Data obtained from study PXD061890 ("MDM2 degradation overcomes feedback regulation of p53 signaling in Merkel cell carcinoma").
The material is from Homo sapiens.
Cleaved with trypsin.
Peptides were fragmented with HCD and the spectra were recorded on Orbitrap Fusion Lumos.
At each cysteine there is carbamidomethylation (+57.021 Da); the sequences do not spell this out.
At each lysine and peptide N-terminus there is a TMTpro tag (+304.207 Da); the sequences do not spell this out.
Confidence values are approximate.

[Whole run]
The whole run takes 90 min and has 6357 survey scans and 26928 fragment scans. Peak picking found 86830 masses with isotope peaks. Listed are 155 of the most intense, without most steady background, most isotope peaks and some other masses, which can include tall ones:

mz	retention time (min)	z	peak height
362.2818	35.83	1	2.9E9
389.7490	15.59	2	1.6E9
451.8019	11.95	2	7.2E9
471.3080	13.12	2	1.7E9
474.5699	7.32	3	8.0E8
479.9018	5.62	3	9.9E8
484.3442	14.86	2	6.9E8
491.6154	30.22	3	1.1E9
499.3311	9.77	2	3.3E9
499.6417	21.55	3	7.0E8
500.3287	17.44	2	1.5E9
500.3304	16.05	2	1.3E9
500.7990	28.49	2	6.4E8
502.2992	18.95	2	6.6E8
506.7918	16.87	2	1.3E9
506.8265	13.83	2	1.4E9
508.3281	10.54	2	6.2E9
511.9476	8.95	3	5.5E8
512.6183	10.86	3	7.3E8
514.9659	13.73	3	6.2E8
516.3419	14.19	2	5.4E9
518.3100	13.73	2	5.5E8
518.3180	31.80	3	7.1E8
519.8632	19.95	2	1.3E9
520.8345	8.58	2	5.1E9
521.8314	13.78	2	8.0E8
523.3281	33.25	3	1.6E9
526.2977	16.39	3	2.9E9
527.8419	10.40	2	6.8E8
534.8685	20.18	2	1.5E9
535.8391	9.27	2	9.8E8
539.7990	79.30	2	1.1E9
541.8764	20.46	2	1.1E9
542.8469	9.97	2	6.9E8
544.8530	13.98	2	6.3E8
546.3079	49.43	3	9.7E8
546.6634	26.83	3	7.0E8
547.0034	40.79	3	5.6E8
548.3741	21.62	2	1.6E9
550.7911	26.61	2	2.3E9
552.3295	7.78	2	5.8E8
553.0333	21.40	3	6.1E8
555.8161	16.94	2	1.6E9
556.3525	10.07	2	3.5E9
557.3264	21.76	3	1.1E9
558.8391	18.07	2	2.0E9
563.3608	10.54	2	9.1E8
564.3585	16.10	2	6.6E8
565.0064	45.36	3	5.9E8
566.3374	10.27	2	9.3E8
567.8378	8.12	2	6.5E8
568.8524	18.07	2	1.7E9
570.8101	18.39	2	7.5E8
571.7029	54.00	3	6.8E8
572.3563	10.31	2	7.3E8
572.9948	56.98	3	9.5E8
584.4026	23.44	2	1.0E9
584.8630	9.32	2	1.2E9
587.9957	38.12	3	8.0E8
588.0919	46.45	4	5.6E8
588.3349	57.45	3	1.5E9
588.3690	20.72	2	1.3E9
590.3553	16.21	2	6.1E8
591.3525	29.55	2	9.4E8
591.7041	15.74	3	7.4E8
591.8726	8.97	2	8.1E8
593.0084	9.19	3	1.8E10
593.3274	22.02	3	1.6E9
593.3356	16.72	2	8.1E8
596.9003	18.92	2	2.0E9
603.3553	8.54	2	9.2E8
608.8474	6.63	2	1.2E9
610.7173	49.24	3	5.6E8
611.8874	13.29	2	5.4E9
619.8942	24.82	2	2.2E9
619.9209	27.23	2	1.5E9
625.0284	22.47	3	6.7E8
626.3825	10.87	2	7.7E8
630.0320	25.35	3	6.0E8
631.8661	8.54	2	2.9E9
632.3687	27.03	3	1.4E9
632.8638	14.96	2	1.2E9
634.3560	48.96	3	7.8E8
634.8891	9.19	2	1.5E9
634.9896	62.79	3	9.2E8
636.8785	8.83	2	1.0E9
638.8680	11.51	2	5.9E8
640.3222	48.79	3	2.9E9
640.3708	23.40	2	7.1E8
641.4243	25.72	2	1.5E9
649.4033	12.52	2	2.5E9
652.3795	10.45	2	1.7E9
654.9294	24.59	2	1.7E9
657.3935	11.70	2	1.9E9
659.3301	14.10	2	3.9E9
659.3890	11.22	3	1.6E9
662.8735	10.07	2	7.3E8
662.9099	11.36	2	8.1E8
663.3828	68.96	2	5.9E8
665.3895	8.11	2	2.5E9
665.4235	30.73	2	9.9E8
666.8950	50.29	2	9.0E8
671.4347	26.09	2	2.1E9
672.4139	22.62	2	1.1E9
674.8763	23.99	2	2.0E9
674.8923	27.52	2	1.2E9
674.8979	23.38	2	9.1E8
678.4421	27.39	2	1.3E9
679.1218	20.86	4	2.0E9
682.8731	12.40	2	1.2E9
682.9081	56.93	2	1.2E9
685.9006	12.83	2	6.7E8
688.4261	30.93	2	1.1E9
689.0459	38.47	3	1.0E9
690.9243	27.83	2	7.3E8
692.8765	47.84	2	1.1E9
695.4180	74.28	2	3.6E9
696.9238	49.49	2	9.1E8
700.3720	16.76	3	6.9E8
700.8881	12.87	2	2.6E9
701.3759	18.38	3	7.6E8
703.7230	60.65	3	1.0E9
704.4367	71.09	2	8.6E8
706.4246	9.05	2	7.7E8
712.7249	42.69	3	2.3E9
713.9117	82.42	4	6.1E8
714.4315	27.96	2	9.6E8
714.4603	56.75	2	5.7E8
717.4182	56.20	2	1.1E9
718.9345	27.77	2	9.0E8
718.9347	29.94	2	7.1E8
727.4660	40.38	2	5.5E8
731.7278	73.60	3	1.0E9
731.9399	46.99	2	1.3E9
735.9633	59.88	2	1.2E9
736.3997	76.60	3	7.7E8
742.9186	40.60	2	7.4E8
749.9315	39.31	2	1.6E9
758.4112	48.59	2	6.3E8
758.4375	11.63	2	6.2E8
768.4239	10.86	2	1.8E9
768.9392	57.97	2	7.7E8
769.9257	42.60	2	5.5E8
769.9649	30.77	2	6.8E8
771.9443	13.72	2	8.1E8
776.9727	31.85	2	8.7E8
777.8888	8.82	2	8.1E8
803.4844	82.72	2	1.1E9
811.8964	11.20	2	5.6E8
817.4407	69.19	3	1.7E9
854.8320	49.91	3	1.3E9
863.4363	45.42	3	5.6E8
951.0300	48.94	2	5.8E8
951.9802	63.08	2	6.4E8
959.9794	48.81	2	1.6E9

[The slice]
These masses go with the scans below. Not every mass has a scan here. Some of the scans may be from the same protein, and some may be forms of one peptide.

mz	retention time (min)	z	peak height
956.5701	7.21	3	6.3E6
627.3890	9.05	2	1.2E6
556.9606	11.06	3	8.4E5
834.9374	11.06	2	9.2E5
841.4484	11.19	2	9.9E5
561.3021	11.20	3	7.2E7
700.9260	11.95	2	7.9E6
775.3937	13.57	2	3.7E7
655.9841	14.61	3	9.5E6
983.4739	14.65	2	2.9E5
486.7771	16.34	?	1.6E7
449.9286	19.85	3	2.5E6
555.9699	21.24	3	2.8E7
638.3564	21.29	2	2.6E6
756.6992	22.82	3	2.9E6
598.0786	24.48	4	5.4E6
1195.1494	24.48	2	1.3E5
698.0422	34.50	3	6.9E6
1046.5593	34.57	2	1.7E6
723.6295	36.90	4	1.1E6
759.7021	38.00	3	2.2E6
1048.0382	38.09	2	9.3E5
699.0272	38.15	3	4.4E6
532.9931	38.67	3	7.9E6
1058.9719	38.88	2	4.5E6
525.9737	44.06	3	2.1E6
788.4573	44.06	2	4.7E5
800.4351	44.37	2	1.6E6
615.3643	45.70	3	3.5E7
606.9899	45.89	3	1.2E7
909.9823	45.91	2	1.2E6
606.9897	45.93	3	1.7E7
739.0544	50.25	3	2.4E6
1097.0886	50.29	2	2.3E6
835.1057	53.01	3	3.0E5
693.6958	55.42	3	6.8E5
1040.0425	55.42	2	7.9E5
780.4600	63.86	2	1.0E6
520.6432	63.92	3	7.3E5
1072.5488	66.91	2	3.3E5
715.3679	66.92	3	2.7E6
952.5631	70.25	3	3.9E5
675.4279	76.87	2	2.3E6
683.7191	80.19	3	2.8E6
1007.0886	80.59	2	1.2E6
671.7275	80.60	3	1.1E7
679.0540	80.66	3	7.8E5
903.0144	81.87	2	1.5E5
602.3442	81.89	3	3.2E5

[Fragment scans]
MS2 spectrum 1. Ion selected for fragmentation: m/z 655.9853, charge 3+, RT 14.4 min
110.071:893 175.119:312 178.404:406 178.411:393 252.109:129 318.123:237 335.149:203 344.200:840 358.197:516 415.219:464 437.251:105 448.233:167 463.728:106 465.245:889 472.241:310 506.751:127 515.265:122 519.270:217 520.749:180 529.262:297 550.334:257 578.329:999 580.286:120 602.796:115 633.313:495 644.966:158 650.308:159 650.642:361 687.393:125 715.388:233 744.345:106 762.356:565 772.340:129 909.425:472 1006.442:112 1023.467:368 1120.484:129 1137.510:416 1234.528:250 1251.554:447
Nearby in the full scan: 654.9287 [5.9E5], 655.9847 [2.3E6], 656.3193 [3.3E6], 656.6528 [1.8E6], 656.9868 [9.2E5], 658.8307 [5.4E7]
Explained peaks: 175.12: y1; 335.15: y2; 448.23: y3; 519.27: y4; 633.31: y5; 762.36: y6; 909.43: y7; 1023.47: y8; 1137.51: y9; 1251.55: y10; 465.25: b1; 578.33: b2; 715.39: b3; 358.20: b3 2+; 415.22: b4 2+; 472.24: b5 2+; 529.26: b6 2+; 602.80: b7 2+; 318.12: y2-NH3; 744.35: y6-H2O; 1006.44: y8-NH3; 1120.48: y9-NH3; 1234.53: y10-NH3; 463.73: b5-NH3 2+; 520.75: b6-NH3 2+; 437.25: a1; 550.33: a2; 687.39: a3; 650.31: precursor-NH3 3+; 252.11: int(HN); 110.07: imm(H); 650.64: precursor-NH3 3+ isotope
Sequences that fit: {"CLHNNNFENALCR": 0.99}

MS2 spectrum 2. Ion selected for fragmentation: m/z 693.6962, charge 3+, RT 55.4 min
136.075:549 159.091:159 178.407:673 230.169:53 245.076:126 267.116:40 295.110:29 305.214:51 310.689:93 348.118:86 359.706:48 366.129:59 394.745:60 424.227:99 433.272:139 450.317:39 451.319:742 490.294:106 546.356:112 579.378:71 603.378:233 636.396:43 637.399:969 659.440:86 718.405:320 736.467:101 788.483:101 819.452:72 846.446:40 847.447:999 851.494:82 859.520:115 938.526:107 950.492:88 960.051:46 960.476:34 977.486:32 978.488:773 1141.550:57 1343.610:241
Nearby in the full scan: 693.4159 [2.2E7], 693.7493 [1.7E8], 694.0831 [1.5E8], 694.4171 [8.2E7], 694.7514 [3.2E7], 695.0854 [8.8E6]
Explained peaks: 451.32: y1; 637.40: y2; 736.47: y3; 851.49: y4; 938.53: y5; 433.27: b1; 490.29: b2; 603.38: b3; 718.41: b4; 847.45: b5; 978.49: b6; 1141.55: b7; 1343.61: b9; 310.69: y2-NH3 2+; 960.48: b6-H2O; 819.45: a5; 950.49: a6; 245.08: int(DE); 267.12: int(MY-CO); 295.11: int(MY); 348.12: int(YSD-H2O); 366.13: int(YSD); 136.08: imm(Y); 159.09: imm(W); 305.21: cleaved tag
Sequences that fit: {"QGLDEMYSDVWK": 0.99}

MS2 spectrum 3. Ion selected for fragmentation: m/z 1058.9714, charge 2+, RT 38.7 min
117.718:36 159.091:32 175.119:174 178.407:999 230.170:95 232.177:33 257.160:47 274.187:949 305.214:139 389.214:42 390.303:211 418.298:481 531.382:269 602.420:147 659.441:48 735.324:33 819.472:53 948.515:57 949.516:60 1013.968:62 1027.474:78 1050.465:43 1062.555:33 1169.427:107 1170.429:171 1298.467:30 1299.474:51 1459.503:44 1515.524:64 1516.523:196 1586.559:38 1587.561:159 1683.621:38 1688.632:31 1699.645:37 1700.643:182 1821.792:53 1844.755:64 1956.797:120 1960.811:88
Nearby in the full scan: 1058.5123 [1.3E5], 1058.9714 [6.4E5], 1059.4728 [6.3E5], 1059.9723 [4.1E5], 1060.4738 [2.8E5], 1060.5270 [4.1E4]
Explained peaks: 175.12: y1; 274.19: y2; 389.21: y3; 735.32: y5; 1169.43: y9; 1298.47: y10; 1515.52: y12; 1586.56: y13; 1699.65: y14; 418.30: b1; 531.38: b2; 602.42: b3; 659.44: b4; 819.47: b5; 948.52: b6; 1062.56: b8; 257.16: y2-NH3; 390.30: a1; 1050.47: precursor-NH3 2+; 159.09: imm(W); 305.21: cleaved tag; 949.52: b6 isotope
Sequences that fit: {"LLAGCEGGCCCWDVR": 0.99}

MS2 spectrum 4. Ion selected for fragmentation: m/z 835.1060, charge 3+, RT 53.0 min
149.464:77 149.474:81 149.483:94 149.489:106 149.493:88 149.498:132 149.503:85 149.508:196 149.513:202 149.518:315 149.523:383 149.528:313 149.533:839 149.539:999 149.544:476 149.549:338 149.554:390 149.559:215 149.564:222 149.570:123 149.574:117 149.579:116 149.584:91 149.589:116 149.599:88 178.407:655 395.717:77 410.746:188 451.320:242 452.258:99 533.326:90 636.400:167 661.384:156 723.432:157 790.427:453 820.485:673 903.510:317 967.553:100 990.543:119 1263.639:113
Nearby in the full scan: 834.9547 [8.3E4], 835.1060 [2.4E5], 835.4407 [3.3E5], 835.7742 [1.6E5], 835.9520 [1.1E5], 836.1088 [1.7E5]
Explained peaks: 451.32: y1; 636.40: y3; 723.43: y4; 820.49: y5; 410.75: y5 2+; 967.55: y6; 533.33: b2; 661.38: b3; 790.43: b4; 903.51: b5; 990.54: b6; 1263.64: b9
Sequences that fit: {"DLQEISGSELCFPSGQK": 0.99}

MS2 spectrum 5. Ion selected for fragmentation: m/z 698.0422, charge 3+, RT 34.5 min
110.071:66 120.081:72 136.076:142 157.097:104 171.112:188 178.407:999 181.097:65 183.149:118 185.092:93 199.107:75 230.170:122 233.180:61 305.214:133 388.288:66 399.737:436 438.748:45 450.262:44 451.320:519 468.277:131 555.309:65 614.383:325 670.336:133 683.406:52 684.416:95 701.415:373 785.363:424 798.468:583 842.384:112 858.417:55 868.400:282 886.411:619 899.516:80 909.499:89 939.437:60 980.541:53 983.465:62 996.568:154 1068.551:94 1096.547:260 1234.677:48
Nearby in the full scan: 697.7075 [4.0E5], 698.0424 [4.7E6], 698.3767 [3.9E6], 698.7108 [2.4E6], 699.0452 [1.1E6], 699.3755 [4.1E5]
Explained peaks: 451.32: y1; 614.38: y2; 701.42: y3; 798.47: y4; 399.74: y4 2+; 899.52: y5; 450.26: y5 2+; 996.57: y6; 468.28: b1; 555.31: b2; 670.34: b3; 785.36: b4; 886.41: b5; 983.47: b6; 1096.55: b7; 683.41: y3-H2O; 868.40: b5-H2O; 858.42: a5; 1068.55: a7; 157.10: int(PS-CO); 171.11: int(TP-CO); 181.10: int(TP-H2O); 185.09: int(PS); 199.11: int(TP); 136.08: imm(Y); 305.21: cleaved tag
Sequences that fit: {"YSDDTPLPTPSYK": 0.99}

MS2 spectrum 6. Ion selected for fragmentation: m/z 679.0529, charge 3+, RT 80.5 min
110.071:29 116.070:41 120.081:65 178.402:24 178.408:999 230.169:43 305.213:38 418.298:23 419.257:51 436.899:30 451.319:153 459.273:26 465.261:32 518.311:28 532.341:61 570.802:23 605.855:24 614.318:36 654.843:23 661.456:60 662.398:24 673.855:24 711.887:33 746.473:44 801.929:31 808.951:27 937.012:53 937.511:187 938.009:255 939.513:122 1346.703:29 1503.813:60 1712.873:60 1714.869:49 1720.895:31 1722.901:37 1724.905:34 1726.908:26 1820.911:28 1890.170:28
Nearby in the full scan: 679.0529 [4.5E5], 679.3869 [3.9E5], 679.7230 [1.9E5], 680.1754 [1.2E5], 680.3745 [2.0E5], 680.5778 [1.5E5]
Explained peaks: 451.32: y1; 661.46: y3; 1503.81: y10; 808.95: y11 2+; 419.26: b1; 532.34: b2; 120.08: imm(F); 305.21: cleaved tag
Sequences that fit: {"NLPVNFESFPLK, carrying a sodium ion in place of a proton (+21.982 Da) at an undetermined site": 0.40}

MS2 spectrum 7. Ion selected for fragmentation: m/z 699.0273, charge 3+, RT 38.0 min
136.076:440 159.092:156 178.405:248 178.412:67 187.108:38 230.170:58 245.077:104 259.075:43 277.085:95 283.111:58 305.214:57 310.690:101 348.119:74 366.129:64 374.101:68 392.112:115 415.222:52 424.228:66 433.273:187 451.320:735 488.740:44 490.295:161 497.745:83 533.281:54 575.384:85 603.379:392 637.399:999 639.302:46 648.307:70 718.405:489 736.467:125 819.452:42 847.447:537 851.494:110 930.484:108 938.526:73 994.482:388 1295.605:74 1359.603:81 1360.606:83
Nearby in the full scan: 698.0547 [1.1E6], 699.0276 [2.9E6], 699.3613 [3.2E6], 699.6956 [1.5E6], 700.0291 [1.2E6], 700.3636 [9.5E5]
Relative to scan 2, this peptide measures about 15.99 Da heavier. Shared peaks include scan 2's b3, b4, b5, y1, y2, y3, y4 and y5. Moved by the same mass: scan 2's b6 to 994.48, b9 to 1359.60.
Explained peaks: 451.32: y1; 637.40: y2; 736.47: y3; 851.49: y4; 938.53: y5; 433.27: b1; 490.30: b2; 603.38: b3; 718.41: b4; 847.45: b5; 994.48: b6; 1359.60: b9; 310.69: y2-NH3 2+; 930.48: b6-CH4SO; 1295.61: b9-CH4SO; 575.38: a3; 819.45: a5; 245.08: int(DE); 259.08: int(EM[Oxidation]-H2O); 277.09: int(EM[Oxidation]); 348.12: int(YSD-H2O); 366.13: int(YSD); 374.10: int(DEM[Oxidation]-H2O); 392.11: int(DEM[Oxidation]); 136.08: imm(Y); 159.09: imm(W); 305.21: cleaved tag; 1360.61: b9 isotope
Sequences that fit: {"QGLDEM[Oxidation]YSDVWK": 0.99}

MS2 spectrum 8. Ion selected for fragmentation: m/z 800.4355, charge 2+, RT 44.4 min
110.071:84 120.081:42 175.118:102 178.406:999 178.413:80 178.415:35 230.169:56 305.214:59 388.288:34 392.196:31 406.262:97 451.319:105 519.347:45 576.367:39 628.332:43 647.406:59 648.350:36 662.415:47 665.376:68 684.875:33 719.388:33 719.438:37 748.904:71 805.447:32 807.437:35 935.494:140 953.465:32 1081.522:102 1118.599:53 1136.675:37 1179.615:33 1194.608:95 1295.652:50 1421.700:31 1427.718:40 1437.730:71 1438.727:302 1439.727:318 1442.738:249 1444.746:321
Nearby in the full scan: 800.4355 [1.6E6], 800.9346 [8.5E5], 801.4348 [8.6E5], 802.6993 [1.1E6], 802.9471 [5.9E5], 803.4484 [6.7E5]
Explained peaks: 175.12: y1; 665.38: y5; 953.47: y7; 1081.52: y9; 1194.61: y10; 406.26: b1; 519.35: b2; 576.37: b3; 647.41: b4; 807.44: b5; 935.49: b6; 1179.62: b8; 648.35: y5-NH3; 392.20: int(PFF); 120.08: imm(F); 305.21: cleaved tag
Sequences that fit: {"TLGACQPFFVR": 0.99}

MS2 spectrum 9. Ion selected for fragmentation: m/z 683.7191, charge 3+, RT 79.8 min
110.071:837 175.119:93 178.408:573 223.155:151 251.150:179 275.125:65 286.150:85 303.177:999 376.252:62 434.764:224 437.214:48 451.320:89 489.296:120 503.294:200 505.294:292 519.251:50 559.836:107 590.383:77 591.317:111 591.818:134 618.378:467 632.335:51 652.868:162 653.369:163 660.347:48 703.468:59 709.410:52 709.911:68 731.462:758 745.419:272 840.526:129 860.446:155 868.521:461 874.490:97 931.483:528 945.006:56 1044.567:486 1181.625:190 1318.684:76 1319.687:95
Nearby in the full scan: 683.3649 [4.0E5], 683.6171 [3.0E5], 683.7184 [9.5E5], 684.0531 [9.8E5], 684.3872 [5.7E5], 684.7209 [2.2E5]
Explained peaks: 175.12: y1; 303.18: y2; 519.25: y4; 632.34: y5; 745.42: y6; 860.45: y7; 931.48: y8; 1044.57: y9; 1181.63: y10; 591.32: y10 2+; 1318.68: y11; 376.25: b1; 505.29: b2; 618.38: b3; 731.46: b4; 868.52: b5; 434.76: b5 2+; 503.29: b6 2+; 559.84: b7 2+; 652.87: b9 2+; 709.41: b10 2+; 286.15: y2-NH3; 590.38: a3; 703.47: a4; 840.53: a5; 223.16: int(IH-CO); 251.15: int(IH); 275.13: int(HH); 437.21: int(HLAD); 110.07: imm(H); 591.82: y10 2+ isotope; 653.37: b9 2+ isotope; 709.91: b10 2+ isotope; 1319.69: y11 isotope
Sequences that fit: {"AEIIHHLADLLTDQR": 0.99}

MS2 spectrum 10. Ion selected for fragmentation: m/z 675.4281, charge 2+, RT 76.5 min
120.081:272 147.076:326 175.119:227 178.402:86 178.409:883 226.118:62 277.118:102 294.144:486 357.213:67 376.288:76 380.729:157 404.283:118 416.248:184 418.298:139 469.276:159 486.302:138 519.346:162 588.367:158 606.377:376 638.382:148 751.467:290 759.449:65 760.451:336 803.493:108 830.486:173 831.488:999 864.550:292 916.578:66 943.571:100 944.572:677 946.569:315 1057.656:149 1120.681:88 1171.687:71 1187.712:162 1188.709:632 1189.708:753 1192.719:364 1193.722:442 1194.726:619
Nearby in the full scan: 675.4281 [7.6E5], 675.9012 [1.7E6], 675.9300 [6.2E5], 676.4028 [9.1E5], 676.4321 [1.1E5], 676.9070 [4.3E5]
Explained peaks: 175.12: y1; 486.30: y4; 946.57: y8; 404.28: b1; 638.38: b3; 751.47: b4; 864.55: b5; 469.28: y4-NH3; 376.29: a1; 120.08: imm(F)
Sequences that fit: {"VSFLLPTLR": 0.99}
Likely interfering peptide: LTSPGALLFQ (2+), giving 147.08: y1; 294.14: y2; 519.35: b2; 606.38: b3; 760.45: b5; 831.49: b6; 944.57: b7; 1057.66: b8

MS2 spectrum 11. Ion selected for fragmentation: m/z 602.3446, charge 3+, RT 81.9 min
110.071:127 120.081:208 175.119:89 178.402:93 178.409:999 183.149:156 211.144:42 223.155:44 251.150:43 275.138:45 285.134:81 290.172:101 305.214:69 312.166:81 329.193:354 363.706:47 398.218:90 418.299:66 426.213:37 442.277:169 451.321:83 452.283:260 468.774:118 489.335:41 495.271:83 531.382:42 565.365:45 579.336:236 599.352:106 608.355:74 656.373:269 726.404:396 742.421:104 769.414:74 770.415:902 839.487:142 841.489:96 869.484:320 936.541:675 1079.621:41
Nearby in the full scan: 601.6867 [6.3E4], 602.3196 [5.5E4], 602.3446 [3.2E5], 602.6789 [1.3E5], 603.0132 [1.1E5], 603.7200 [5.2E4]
Explained peaks: 175.12: y1; 329.19: y3; 442.28: y4; 579.34: y5; 290.17: y5 2+; 726.40: y6; 363.71: y6 2+; 839.49: y7; 936.54: y8; 468.77: y8 2+; 452.28: b1; 599.35: b2; 656.37: b3; 770.42: b4; 869.48: b5; 1079.62: b7; 312.17: y3-NH3; 742.42: a4; 841.49: a5; 183.15: int(PI-CO); 211.14: int(PI); 223.16: int(HI-CO); 251.15: int(HI); 285.13: int(FH); 398.22: int(IFH); 495.27: int(PIFH); 608.36: int(PIFHI); 110.07: imm(H); 120.08: imm(F); 305.21: cleaved tag
Sequences that fit: {"FFGNVPIFHIPGR": 0.99}

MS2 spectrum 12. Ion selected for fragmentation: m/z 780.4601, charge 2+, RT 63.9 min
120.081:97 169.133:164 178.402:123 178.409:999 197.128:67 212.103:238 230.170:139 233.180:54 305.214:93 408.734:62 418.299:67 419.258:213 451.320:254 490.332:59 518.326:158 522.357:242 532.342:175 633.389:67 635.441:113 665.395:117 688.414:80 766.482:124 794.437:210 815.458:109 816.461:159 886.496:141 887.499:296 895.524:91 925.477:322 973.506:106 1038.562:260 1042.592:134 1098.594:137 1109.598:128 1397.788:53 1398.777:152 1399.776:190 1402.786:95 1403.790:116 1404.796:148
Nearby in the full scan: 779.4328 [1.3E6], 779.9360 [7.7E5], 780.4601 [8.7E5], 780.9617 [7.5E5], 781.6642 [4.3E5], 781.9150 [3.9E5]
Explained peaks: 451.32: y1; 522.36: y2; 635.44: y3; 766.48: y4; 895.52: y5; 1042.59: y6; 419.26: b1; 518.33: b2; 665.40: b3; 794.44: b4; 925.48: b5; 1038.56: b6; 1109.60: b7; 490.33: a2; 120.08: imm(F); 305.21: cleaved tag
Sequences that fit: {"NVFEMIAK": 0.99}

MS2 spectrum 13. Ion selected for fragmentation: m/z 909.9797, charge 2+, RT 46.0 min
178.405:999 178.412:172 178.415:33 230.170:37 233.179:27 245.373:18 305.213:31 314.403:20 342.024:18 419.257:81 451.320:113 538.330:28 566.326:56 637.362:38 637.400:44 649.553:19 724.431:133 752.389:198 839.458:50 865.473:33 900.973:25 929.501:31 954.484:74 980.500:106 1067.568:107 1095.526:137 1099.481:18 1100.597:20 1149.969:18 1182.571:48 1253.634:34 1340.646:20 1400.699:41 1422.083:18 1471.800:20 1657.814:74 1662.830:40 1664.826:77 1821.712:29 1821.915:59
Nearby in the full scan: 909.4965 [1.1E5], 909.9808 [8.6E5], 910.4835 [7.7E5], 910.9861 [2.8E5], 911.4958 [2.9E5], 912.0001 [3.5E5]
Explained peaks: 451.32: y1; 637.40: y2; 724.43: y3; 839.46: y4; 954.48: y5; 1067.57: y6; 1253.63: y8; 1400.70: y9; 419.26: b1; 566.33: b2; 637.36: b3; 752.39: b4; 865.47: b5; 980.50: b6; 1095.53: b7; 538.33: a2; 900.97: precursor-H2O 2+; 305.21: cleaved tag
Sequences that fit: {"NFADIDDSWK": 0.99}

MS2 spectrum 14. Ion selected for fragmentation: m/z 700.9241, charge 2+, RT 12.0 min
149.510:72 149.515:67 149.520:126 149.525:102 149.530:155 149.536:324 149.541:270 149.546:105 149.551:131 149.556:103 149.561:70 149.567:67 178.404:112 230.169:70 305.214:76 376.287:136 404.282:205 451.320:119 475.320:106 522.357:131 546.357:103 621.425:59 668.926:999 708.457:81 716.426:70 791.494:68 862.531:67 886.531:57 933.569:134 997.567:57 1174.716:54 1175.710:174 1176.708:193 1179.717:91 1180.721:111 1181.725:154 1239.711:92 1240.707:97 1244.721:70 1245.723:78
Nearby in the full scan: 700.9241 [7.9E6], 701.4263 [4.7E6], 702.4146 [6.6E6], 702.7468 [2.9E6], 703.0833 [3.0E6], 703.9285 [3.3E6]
Explained peaks: 451.32: y1; 522.36: y2; 621.43: y3; 708.46: y4; 997.57: y7; 404.28: b1; 475.32: b2; 546.36: b3; 791.49: y5-CH4SO; 862.53: y6-CH4SO; 933.57: y7-CH4SO; 716.43: b5-CH4SO; 886.53: b7-CH4SO; 376.29: a1; 668.93: precursor-CH4SO 2+; 305.21: cleaved tag
Sequences that fit: {"VAAM[Oxidation]SVAK": 0.99}

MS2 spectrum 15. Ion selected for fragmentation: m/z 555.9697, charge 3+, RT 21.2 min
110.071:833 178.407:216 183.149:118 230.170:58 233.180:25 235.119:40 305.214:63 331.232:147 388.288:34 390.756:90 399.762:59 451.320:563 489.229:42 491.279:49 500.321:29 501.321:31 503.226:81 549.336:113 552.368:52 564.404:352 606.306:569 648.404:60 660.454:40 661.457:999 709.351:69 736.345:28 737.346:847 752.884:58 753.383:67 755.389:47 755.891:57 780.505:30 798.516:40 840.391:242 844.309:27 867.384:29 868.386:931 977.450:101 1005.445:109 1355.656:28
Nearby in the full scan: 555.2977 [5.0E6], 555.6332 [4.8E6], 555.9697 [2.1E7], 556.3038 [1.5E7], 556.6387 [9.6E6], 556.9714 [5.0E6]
Explained peaks: 451.32: y1; 564.40: y2; 661.46: y3; 331.23: y3 2+; 798.52: y4; 399.76: y4 2+; 491.28: b2; 606.31: b3; 737.35: b4; 868.39: b5; 1005.45: b6; 503.23: b6 2+; 780.51: y4-H2O; 709.35: a4; 840.39: a5; 977.45: a6; 235.12: int(HP); 110.07: imm(H); 305.21: cleaved tag
Sequences that fit: {"GEDMMHPLK": 0.99}

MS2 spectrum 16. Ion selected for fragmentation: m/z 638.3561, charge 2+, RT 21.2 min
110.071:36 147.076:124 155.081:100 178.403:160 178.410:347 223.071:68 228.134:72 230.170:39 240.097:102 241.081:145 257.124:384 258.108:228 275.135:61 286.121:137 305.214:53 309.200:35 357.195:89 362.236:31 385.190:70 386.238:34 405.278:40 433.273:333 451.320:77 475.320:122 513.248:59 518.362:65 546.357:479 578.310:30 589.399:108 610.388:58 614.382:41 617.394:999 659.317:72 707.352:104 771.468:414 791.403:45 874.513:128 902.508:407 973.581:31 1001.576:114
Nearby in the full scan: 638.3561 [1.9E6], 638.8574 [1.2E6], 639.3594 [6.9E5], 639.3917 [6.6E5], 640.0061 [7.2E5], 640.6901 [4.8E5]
Explained peaks: 147.08: y1; 275.14: y2; 659.32: y6; 433.27: b1; 546.36: b2; 617.39: b3; 771.47: b5; 902.51: b6; 1001.58: b7; 257.12: y2-H2O; 258.11: y2-NH3; 405.28: a1; 518.36: a2; 589.40: a3; 874.51: a6; 973.58: a7; 155.08: int(PG); 228.13: int(VQ); 286.12: int(PGM); 385.19: int(PGMV); 513.25: int(PGMVQ); 305.21: cleaved tag
Sequences that fit: {"QLAPGMVQQ": 0.99}

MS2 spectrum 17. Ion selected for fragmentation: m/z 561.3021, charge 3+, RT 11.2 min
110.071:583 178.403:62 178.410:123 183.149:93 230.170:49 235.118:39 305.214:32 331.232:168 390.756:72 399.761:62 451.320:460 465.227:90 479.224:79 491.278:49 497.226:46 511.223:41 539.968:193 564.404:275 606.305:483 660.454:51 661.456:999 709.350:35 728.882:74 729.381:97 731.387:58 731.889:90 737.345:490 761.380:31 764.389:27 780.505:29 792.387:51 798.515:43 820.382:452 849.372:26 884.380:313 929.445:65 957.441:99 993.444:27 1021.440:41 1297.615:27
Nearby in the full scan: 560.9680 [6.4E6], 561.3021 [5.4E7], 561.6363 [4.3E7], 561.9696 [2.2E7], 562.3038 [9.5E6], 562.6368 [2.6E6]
Compared with scan 15, this peptide measures about 16.00 Da heavier. The peaks in common include that scan's b3, b4, y1, y2, y3, y3 2+, y4 and y4 2+. Shifted by that mass, divided by the ion's charge: that scan's b5 to 884.38, b6 to 1021.44, b6 2+ to 511.22.
Explained peaks: 451.32: y1; 564.40: y2; 661.46: y3; 331.23: y3 2+; 798.52: y4; 399.76: y4 2+; 491.28: b2; 606.31: b3; 737.35: b4; 884.38: b5; 1021.44: b6; 511.22: b6 2+; 780.51: y4-H2O; 820.38: b5-CH4SO; 957.44: b6-CH4SO; 709.35: a4; 993.44: a6; 539.97: precursor-CH4SO 3+; 235.12: int(HP); 110.07: imm(H); 305.21: cleaved tag
Sequences that fit: {"GEDMM[Oxidation]HPLK": 0.99}

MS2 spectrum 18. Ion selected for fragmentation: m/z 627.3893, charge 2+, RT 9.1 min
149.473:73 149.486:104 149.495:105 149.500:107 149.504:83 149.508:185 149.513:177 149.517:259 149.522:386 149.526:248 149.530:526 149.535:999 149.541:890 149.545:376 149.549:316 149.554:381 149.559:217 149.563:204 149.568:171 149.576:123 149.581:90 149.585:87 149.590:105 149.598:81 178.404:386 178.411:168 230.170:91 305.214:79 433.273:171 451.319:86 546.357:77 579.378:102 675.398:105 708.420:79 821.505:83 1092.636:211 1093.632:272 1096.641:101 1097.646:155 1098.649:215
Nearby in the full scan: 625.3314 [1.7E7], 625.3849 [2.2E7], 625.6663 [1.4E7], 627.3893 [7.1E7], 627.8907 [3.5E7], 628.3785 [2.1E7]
Explained peaks: 451.32: y1; 579.38: y3; 708.42: y4; 821.51: y5; 433.27: b2; 546.36: b3; 675.40: b4; 305.21: cleaved tag
Sequences that fit: {"GAIEGAK": 0.50}

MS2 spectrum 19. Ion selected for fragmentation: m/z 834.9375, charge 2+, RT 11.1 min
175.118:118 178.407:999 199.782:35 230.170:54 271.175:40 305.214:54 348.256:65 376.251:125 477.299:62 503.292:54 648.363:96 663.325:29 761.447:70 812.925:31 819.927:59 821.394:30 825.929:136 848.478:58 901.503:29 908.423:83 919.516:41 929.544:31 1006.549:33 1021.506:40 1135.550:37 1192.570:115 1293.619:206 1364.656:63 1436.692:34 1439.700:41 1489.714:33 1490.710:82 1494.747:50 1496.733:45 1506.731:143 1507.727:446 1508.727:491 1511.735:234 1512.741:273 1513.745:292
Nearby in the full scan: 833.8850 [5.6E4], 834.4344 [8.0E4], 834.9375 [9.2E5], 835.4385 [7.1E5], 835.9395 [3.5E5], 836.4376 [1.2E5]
Explained peaks: 175.12: y1; 503.29: y5; 663.33: y6; 821.39: y8; 908.42: y9; 1021.51: y10; 1135.55: y11; 1192.57: y12; 1293.62: y13; 376.25: b1; 477.30: b2; 648.36: b4; 761.45: b5; 848.48: b6; 919.52: b7; 1006.55: b8; 1494.75: b13; 271.18: y2-NH3; 901.50: b7-H2O; 348.26: a1; 825.93: precursor-H2O 2+; 305.21: cleaved tag
Sequences that fit: {"ATGNLSASCGSALR": 0.99}

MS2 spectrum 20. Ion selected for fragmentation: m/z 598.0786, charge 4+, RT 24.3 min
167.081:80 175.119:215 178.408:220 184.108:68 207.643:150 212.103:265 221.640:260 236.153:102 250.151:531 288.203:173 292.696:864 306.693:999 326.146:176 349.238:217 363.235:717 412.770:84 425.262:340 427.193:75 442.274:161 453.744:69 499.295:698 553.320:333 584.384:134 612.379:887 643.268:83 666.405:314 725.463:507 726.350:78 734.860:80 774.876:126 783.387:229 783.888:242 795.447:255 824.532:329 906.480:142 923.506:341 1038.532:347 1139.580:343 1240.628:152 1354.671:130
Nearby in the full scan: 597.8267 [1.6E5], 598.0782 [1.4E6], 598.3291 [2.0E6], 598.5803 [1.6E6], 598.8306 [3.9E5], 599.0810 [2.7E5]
Explained peaks: 175.12: y1; 288.20: y2; 425.26: y3; 553.32: y4; 666.41: y5; 795.45: y6; 923.51: y7; 1038.53: y8; 1139.58: y9; 1240.63: y10; 1354.67: y11; 734.86: y12 2+; 783.39: y13 2+; 442.27: b1; 221.64: b1 2+; 499.30: b2; 250.15: b2 2+; 612.38: b3; 306.69: b3 2+; 725.46: b4; 363.24: b4 2+; 824.53: b5; 412.77: b5 2+; 906.48: y7-NH3; 453.74: y7-NH3 2+; 726.35: y12-NH3 2+; 774.88: y13-NH3 2+; 584.38: a3; 184.11: int(PN-CO); 212.10: int(PN); 326.15: int(PNN); 427.19: int(PNNT); 643.27: int(PNNTTD); 783.89: y13 2+ isotope
Sequences that fit: {"HGLLVPNNTTDQELQHIR": 0.99}

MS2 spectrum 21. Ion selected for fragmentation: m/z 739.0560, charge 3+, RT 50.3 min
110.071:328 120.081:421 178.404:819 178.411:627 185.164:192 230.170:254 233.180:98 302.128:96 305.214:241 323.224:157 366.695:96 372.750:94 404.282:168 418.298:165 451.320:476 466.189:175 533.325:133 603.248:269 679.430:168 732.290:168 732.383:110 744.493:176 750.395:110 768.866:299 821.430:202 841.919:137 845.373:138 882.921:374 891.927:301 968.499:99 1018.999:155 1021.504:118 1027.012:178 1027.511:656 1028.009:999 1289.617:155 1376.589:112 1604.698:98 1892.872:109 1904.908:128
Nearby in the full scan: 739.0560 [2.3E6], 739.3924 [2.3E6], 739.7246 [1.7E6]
Explained peaks: 451.32: y1; 679.43: y3; 841.92: y11 2+; 404.28: b1; 533.33: b2; 120.08: imm(F); 305.21: cleaved tag
Sequences that fit: {"VEFNVNYTQDLDK with a sodium ion in place of a proton (+21.982 Da); the site is not settled": 0.40}

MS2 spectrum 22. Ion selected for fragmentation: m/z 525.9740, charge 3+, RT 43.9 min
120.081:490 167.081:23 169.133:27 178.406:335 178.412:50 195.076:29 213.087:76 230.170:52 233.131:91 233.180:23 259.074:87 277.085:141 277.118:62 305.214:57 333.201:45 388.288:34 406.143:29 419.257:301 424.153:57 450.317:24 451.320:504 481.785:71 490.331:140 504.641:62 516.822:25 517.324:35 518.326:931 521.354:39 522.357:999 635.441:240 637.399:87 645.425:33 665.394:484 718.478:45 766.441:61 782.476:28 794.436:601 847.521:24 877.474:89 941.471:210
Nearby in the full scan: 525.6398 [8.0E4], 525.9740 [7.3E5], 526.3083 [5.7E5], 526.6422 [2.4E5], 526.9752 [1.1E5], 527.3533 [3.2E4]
Against scan 12, this peptide measures about 15.99 Da heavier. Recurring here: scan 12's b1, b2, b3, b4, y1, y2 and y3. Moved by the same mass: that scan's b5 to 941.47, y4 to 782.48.
Explained peaks: 451.32: y1; 522.36: y2; 635.44: y3; 782.48: y4; 419.26: b1; 518.33: b2; 665.39: b3; 794.44: b4; 941.47: b5; 718.48: y4-CH4SO; 847.52: y5-CH4SO; 877.47: b5-CH4SO; 490.33: a2; 637.40: a3; 766.44: a4; 504.64: precursor-CH4SO 3+; 259.07: int(EM[Oxidation]-H2O); 277.09: int(EM[Oxidation]); 277.12: int(FE); 406.14: int(FEM[Oxidation]-H2O); 424.15: int(FEM[Oxidation]); 120.08: imm(F); 305.21: cleaved tag
Sequences that fit: {"NVFEM[Oxidation]IAK": 0.99}

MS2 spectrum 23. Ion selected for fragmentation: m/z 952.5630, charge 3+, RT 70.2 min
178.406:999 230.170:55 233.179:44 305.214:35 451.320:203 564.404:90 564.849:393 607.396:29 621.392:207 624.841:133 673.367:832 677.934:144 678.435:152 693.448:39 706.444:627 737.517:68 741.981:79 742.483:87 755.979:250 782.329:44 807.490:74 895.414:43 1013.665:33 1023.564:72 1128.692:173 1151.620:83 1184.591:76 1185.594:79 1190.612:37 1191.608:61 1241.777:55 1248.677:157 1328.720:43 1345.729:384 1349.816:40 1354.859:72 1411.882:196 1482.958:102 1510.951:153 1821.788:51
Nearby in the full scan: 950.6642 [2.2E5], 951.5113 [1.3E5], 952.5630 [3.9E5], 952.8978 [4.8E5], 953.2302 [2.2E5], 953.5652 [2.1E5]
Explained peaks: 451.32: y1; 564.40: y2; 693.45: y3; 807.49: y4; 1023.56: y6; 1151.62: y8; 1248.68: y9; 624.84: y9 2+; 1345.73: y10; 673.37: y10 2+; 737.52: b1; 1013.67: b3; 1128.69: b4; 564.85: b4 2+; 1241.78: b5; 621.39: b5 2+; 1354.86: b6; 677.93: b6 2+; 1411.88: b7; 706.44: b7 2+; 1510.95: b8; 755.98: b8 2+; 1482.96: a8; 305.21: cleaved tag; 678.44: b6 2+ isotope
Sequences that fit: {"KLYDILGVPPGASENELK": 0.99}

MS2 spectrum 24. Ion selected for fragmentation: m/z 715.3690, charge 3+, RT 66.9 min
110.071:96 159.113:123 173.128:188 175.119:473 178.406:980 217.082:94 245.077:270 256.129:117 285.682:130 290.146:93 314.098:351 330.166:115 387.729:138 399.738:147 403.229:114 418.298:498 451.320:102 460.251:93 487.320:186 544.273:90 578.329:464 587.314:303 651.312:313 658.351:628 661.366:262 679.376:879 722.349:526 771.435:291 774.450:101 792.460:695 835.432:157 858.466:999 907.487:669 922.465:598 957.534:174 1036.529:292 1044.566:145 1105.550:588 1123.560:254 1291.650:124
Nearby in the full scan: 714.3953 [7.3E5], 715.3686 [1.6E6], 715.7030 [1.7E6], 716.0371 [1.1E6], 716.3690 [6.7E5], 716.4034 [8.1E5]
Explained peaks: 175.12: y1; 290.15: y2; 403.23: y3; 651.31: y5; 722.35: y6; 835.43: y7; 922.47: y8; 418.30: b1; 578.33: b2; 679.38: b3; 792.46: b4; 907.49: b5; 1036.53: b6; 1123.56: b7; 587.31: y5-CH4SO; 658.35: y6-CH4SO; 771.44: y7-CH4SO; 858.47: y8-CH4SO; 957.53: y9-CH4SO; 1044.57: y10-CH4SO; 661.37: b3-H2O; 774.45: b4-H2O; 1105.55: b7-H2O; 1291.65: b9-H2O; 217.08: int(ES); 245.08: int(DE); 330.17: int(TLD)
Sequences that fit: {"LCTLDESVSLATM[Oxidation]IDR": 0.99}

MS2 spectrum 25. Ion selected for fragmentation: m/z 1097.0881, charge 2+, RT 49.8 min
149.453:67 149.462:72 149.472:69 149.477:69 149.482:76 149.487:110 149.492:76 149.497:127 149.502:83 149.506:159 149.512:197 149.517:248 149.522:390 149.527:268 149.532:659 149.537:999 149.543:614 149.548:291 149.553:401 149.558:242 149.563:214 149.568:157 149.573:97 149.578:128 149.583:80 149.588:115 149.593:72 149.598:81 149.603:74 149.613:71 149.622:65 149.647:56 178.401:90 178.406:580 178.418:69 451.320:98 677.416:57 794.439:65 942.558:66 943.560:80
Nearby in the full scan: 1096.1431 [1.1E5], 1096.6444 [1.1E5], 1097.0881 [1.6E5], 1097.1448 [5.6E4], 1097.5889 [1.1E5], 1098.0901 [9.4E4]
Explained peaks: 451.32: y1; 794.44: b4
Sequences that fit: {"VEFNVNYTQDLDK": 0.60}

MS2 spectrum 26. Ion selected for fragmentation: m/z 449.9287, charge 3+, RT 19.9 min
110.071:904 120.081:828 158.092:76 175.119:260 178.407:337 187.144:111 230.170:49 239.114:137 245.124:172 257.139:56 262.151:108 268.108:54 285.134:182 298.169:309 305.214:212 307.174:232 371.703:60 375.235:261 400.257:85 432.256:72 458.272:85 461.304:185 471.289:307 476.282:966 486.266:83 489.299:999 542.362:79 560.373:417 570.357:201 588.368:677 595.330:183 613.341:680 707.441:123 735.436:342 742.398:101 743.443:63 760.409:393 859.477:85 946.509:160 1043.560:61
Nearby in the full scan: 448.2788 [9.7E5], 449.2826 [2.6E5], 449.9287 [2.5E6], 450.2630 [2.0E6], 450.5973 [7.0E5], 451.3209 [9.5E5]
Explained peaks: 175.12: y1; 262.15: y2; 375.24: y3; 476.28: y4; 613.34: y5; 307.17: y5 2+; 760.41: y6; 859.48: y7; 946.51: y8; 489.30: b2; 588.37: b3; 735.44: b4; 158.09: y1-NH3; 245.12: y2-NH3; 458.27: y4-H2O; 595.33: y5-H2O; 298.17: y5-H2O 2+; 742.40: y6-H2O; 371.70: y6-H2O 2+; 471.29: b2-H2O; 570.36: b3-H2O; 461.30: a2; 560.37: a3; 707.44: a4; 239.11: int(HT); 257.14: int(FH-CO); 285.13: int(FH); 110.07: imm(H); 120.08: imm(F); 305.21: cleaved tag
Sequences that fit: {"PSVFHTLSR": 0.99}

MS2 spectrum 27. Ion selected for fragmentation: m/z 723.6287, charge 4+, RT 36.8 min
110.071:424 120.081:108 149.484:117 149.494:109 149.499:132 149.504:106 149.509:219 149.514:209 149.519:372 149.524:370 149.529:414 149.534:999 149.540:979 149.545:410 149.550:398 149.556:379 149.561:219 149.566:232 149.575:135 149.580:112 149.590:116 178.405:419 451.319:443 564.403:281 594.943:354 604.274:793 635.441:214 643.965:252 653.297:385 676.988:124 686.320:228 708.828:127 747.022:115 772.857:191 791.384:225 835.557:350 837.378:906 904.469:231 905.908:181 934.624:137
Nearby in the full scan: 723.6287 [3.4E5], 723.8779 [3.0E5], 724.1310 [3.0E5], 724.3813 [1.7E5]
Explained peaks: 451.32: y1; 564.40: y2; 635.44: y3; 835.56: y5; 934.62: y6; 791.38: b4; 904.47: b5; 708.83: b9 2+; 772.86: b10 2+; 837.38: b11 2+; 905.91: b12 2+; 604.27: b12 3+; 653.30: b13 3+; 686.32: b14 3+; 110.07: imm(H); 120.08: imm(F)
Sequences that fit: {"NEENLHCSQQEHFVLSALK": 0.99}

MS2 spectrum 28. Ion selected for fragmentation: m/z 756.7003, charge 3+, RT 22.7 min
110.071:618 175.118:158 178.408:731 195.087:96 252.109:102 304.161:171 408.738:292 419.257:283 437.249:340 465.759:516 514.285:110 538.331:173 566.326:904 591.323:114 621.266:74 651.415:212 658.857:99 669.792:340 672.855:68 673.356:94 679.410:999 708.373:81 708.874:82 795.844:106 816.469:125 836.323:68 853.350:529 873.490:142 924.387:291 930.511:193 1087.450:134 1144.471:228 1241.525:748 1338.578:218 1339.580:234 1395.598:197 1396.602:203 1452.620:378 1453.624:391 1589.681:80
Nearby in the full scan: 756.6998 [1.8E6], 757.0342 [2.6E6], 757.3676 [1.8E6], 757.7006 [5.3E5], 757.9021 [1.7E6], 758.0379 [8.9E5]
Explained peaks: 175.12: y1; 304.16: y2; 853.35: y6; 924.39: y7; 1087.45: y8; 1144.47: y9; 1241.53: y10; 621.27: y10 2+; 1338.58: y11; 669.79: y11 2+; 1395.60: y12; 1452.62: y13; 1589.68: y14; 419.26: b1; 566.33: b2; 679.41: b3; 816.47: b4; 408.74: b4 2+; 873.49: b5; 437.25: b5 2+; 930.51: b6; 465.76: b6 2+; 514.29: b7 2+; 591.32: b9 2+; 672.86: b10 2+; 708.37: b11 2+; 836.32: y6-NH3; 538.33: a2; 651.42: a3; 195.09: int(HG); 252.11: int(HGG); 110.07: imm(H); 673.36: b10 2+ isotope; 708.87: b11 2+ isotope; 1339.58: y11 isotope; 1396.60: y12 isotope; 1453.62: y13 isotope
Sequences that fit: {"NFIHGGPPGYAPYCEER": 0.99}

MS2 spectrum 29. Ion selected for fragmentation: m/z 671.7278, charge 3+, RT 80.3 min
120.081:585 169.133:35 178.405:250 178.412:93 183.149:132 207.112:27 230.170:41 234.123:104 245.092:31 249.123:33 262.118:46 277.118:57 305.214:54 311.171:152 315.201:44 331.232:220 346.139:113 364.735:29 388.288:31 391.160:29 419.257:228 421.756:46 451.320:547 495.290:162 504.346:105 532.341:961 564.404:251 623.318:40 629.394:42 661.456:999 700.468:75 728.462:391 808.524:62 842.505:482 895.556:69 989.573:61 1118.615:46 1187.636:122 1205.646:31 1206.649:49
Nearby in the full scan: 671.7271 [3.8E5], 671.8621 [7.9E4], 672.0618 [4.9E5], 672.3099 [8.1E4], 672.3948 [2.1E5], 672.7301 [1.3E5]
Explained peaks: 451.32: y1; 564.40: y2; 661.46: y3; 331.23: y3 2+; 808.52: y4; 895.56: y5; 419.26: b1; 532.34: b2; 629.39: b3; 728.46: b4; 842.51: b5; 989.57: b6; 1118.62: b7; 1205.65: b8; 1187.64: b8-H2O; 504.35: a2; 700.47: a4; 234.12: int(NF-CO); 249.12: int(FE-CO); 262.12: int(NF); 277.12: int(FE); 311.17: int(PVN); 391.16: int(NFE); 120.08: imm(F); 305.21: cleaved tag
Sequences that fit: {"NLPVNFESFPLK": 0.99}

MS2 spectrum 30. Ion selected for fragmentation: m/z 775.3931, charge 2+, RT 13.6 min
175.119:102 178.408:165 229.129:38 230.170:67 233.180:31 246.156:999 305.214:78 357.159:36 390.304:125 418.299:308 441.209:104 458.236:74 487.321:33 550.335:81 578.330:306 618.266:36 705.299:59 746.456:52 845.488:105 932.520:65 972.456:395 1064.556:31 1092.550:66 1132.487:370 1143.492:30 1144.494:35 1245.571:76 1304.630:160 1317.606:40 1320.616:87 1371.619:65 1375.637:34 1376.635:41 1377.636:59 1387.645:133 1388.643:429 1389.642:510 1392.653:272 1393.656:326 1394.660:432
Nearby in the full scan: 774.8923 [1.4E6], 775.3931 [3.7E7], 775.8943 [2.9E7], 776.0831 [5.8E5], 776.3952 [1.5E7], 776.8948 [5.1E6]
Explained peaks: 175.12: y1; 246.16: y2; 458.24: y4; 618.27: y5; 705.30: y6; 972.46: y9; 1132.49: y10; 418.30: b1; 578.33: b2; 845.49: b5; 932.52: b6; 1092.55: b7; 1304.63: b9; 229.13: y2-NH3; 441.21: y4-NH3; 390.30: a1; 550.34: a2; 1064.56: a7; 357.16: int(CPV); 305.21: cleaved tag
Sequences that fit: {"LCPVASCPDAR": 0.99}

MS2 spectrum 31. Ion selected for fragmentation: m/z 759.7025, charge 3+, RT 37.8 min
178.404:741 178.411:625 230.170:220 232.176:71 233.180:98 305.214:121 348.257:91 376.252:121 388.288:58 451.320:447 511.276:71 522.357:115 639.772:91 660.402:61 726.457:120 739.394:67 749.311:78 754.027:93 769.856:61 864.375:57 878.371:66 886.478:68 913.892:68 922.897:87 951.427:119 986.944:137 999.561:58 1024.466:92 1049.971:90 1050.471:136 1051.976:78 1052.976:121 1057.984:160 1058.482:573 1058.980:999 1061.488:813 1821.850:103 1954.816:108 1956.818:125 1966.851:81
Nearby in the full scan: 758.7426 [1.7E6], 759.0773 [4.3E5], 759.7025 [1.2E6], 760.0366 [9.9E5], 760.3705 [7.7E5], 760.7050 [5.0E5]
Explained peaks: 451.32: y1; 522.36: y2; 886.48: y5; 999.56: y6; 769.86: y10 2+; 951.43: y13 2+; 376.25: b1; 739.39: b4; 348.26: a1; 754.03: precursor-NH3 3+; 305.21: cleaved tag
Sequences that fit: {"ASFENNCEIGCFAK with a sodium ion in place of a proton (+21.982 Da); the site is not settled": 0.40}

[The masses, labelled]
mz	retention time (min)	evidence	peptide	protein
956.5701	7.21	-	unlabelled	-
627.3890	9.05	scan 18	GAIEGAK (uncertain)	MYO7A, if the peptide is right
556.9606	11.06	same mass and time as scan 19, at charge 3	ATGNLSASCGSALR	RUFY1
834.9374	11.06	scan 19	ATGNLSASCGSALR	RUFY1
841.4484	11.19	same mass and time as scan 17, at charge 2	GEDMM[Oxidation]HPLK	DNAJA2
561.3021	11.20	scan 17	GEDMM[Oxidation]HPLK	DNAJA2
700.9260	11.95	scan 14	VAAM[Oxidation]SVAK	DHX38 (or a close relative)
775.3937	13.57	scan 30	LCPVASCPDAR	LRWD1
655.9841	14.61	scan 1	CLHNNNFENALCR	COX19
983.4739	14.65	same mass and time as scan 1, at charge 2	CLHNNNFENALCR	COX19
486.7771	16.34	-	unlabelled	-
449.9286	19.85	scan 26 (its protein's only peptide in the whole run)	PSVFHTLSR	LIG4 (rests on one peptide)
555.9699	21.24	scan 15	GEDMMHPLK	DNAJA2
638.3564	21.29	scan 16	QLAPGMVQQ	DNAJA2
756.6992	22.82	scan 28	NFIHGGPPGYAPYCEER	MYO7A
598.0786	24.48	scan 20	HGLLVPNNTTDQELQHIR	EIF6
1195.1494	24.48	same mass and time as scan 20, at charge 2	HGLLVPNNTTDQELQHIR	EIF6
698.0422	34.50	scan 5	YSDDTPLPTPSYK	DHX38
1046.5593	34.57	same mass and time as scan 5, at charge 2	YSDDTPLPTPSYK	DHX38
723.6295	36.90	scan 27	NEENLHCSQQEHFVLSALK	ESCO2
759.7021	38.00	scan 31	ASFENNCEIGCFAK plus a sodium ion in place of a proton (+21.982 Da), site not determined (only a guess)	EIF6, if the peptide is right
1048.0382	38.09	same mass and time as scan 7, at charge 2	QGLDEM[Oxidation]YSDVWK	RUFY1
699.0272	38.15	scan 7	QGLDEM[Oxidation]YSDVWK	RUFY1
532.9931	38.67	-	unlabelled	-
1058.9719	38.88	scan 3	LLAGCEGGCCCWDVR	LRWD1
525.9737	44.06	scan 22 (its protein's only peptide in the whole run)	NVFEM[Oxidation]IAK	DNAJC21 (rests on one peptide)
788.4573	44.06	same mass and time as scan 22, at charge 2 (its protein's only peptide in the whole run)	NVFEM[Oxidation]IAK	DNAJC21 (rests on one peptide)
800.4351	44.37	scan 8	TLGACQPFFVR	MYO7A
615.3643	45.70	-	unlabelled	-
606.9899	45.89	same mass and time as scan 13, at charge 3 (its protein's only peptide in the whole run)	NFADIDDSWK	GLA (rests on one peptide)
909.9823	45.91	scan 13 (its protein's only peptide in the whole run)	NFADIDDSWK	GLA (rests on one peptide)
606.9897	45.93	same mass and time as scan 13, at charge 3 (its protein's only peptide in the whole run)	NFADIDDSWK	GLA (rests on one peptide)
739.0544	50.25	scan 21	VEFNVNYTQDLDK, carrying a sodium ion in place of a proton (+21.982 Da) at an undetermined site (only a guess)	NIF3L1, if the peptide is right
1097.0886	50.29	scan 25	VEFNVNYTQDLDK (uncertain)	NIF3L1, if the peptide is right
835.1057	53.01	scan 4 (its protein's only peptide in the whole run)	DLQEISGSELCFPSGQK	ZGRF1 (rests on one peptide)
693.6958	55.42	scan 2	QGLDEMYSDVWK	RUFY1
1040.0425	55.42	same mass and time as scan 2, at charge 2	QGLDEMYSDVWK	RUFY1
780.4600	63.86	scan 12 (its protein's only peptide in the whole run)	NVFEMIAK	DNAJC21 (rests on one peptide)
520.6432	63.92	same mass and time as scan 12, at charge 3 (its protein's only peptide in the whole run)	NVFEMIAK	DNAJC21 (rests on one peptide)
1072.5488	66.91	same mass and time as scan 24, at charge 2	LCTLDESVSLATM[Oxidation]IDR	NIF3L1
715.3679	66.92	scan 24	LCTLDESVSLATM[Oxidation]IDR	NIF3L1
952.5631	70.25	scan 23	KLYDILGVPPGASENELK	DNAJA2
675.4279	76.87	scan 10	VSFLLPTLR	LRWD1
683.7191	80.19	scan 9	AEIIHHLADLLTDQR	ALDH18A1
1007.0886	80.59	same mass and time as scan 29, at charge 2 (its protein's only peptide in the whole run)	NLPVNFESFPLK	STAU1 (rests on one peptide)
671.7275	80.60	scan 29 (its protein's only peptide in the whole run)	NLPVNFESFPLK	STAU1 (rests on one peptide)
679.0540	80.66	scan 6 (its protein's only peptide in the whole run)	NLPVNFESFPLK, carrying a sodium ion in place of a proton (+21.982 Da) at an undetermined site (only a guess)	STAU1, if the peptide is right (rests on one peptide)
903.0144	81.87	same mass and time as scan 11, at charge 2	FFGNVPIFHIPGR	DHX38
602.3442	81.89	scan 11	FFGNVPIFHIPGR	DHX38

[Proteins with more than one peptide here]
- Scans 2, 7 and 19: 2 peptides of RUN and FYVE domain-containing protein 1 (RUFY1, Q96T51). These scans cover residues 73-86 and 394-405 of its 708 residues.
- Scans 3, 10 and 30: 3 peptides of Leucine-rich repeat and WD repeat-containing protein 1 (LRWD1, Q9UFC0). These scans cover residues 112-120 and 448-473 of its 647 residues.
- Scans 5, 11 and 14: 3 peptides of Pre-mRNA-splicing factor ATP-dependent RNA helicase PRP16 (DHX38, Q92620). These scans cover residues 261-273, 588-595 and 695-707 of its 1227 residues. 1 of the peptides could also come from a close relative.
- Scans 8 and 28: 2 peptides of Unconventional myosin-VIIa (MYO7A, Q13402). These scans cover residues 624-634 and 1214-1230 of its 2215 residues. Scan 18 may belong here too.
- Scans 15, 16, 17 and 23: 3 peptides of DnaJ homolog subfamily A member 2 (DNAJA2, O60884). These scans cover residues 8-25, 113-121 and 173-181 of its 412 residues.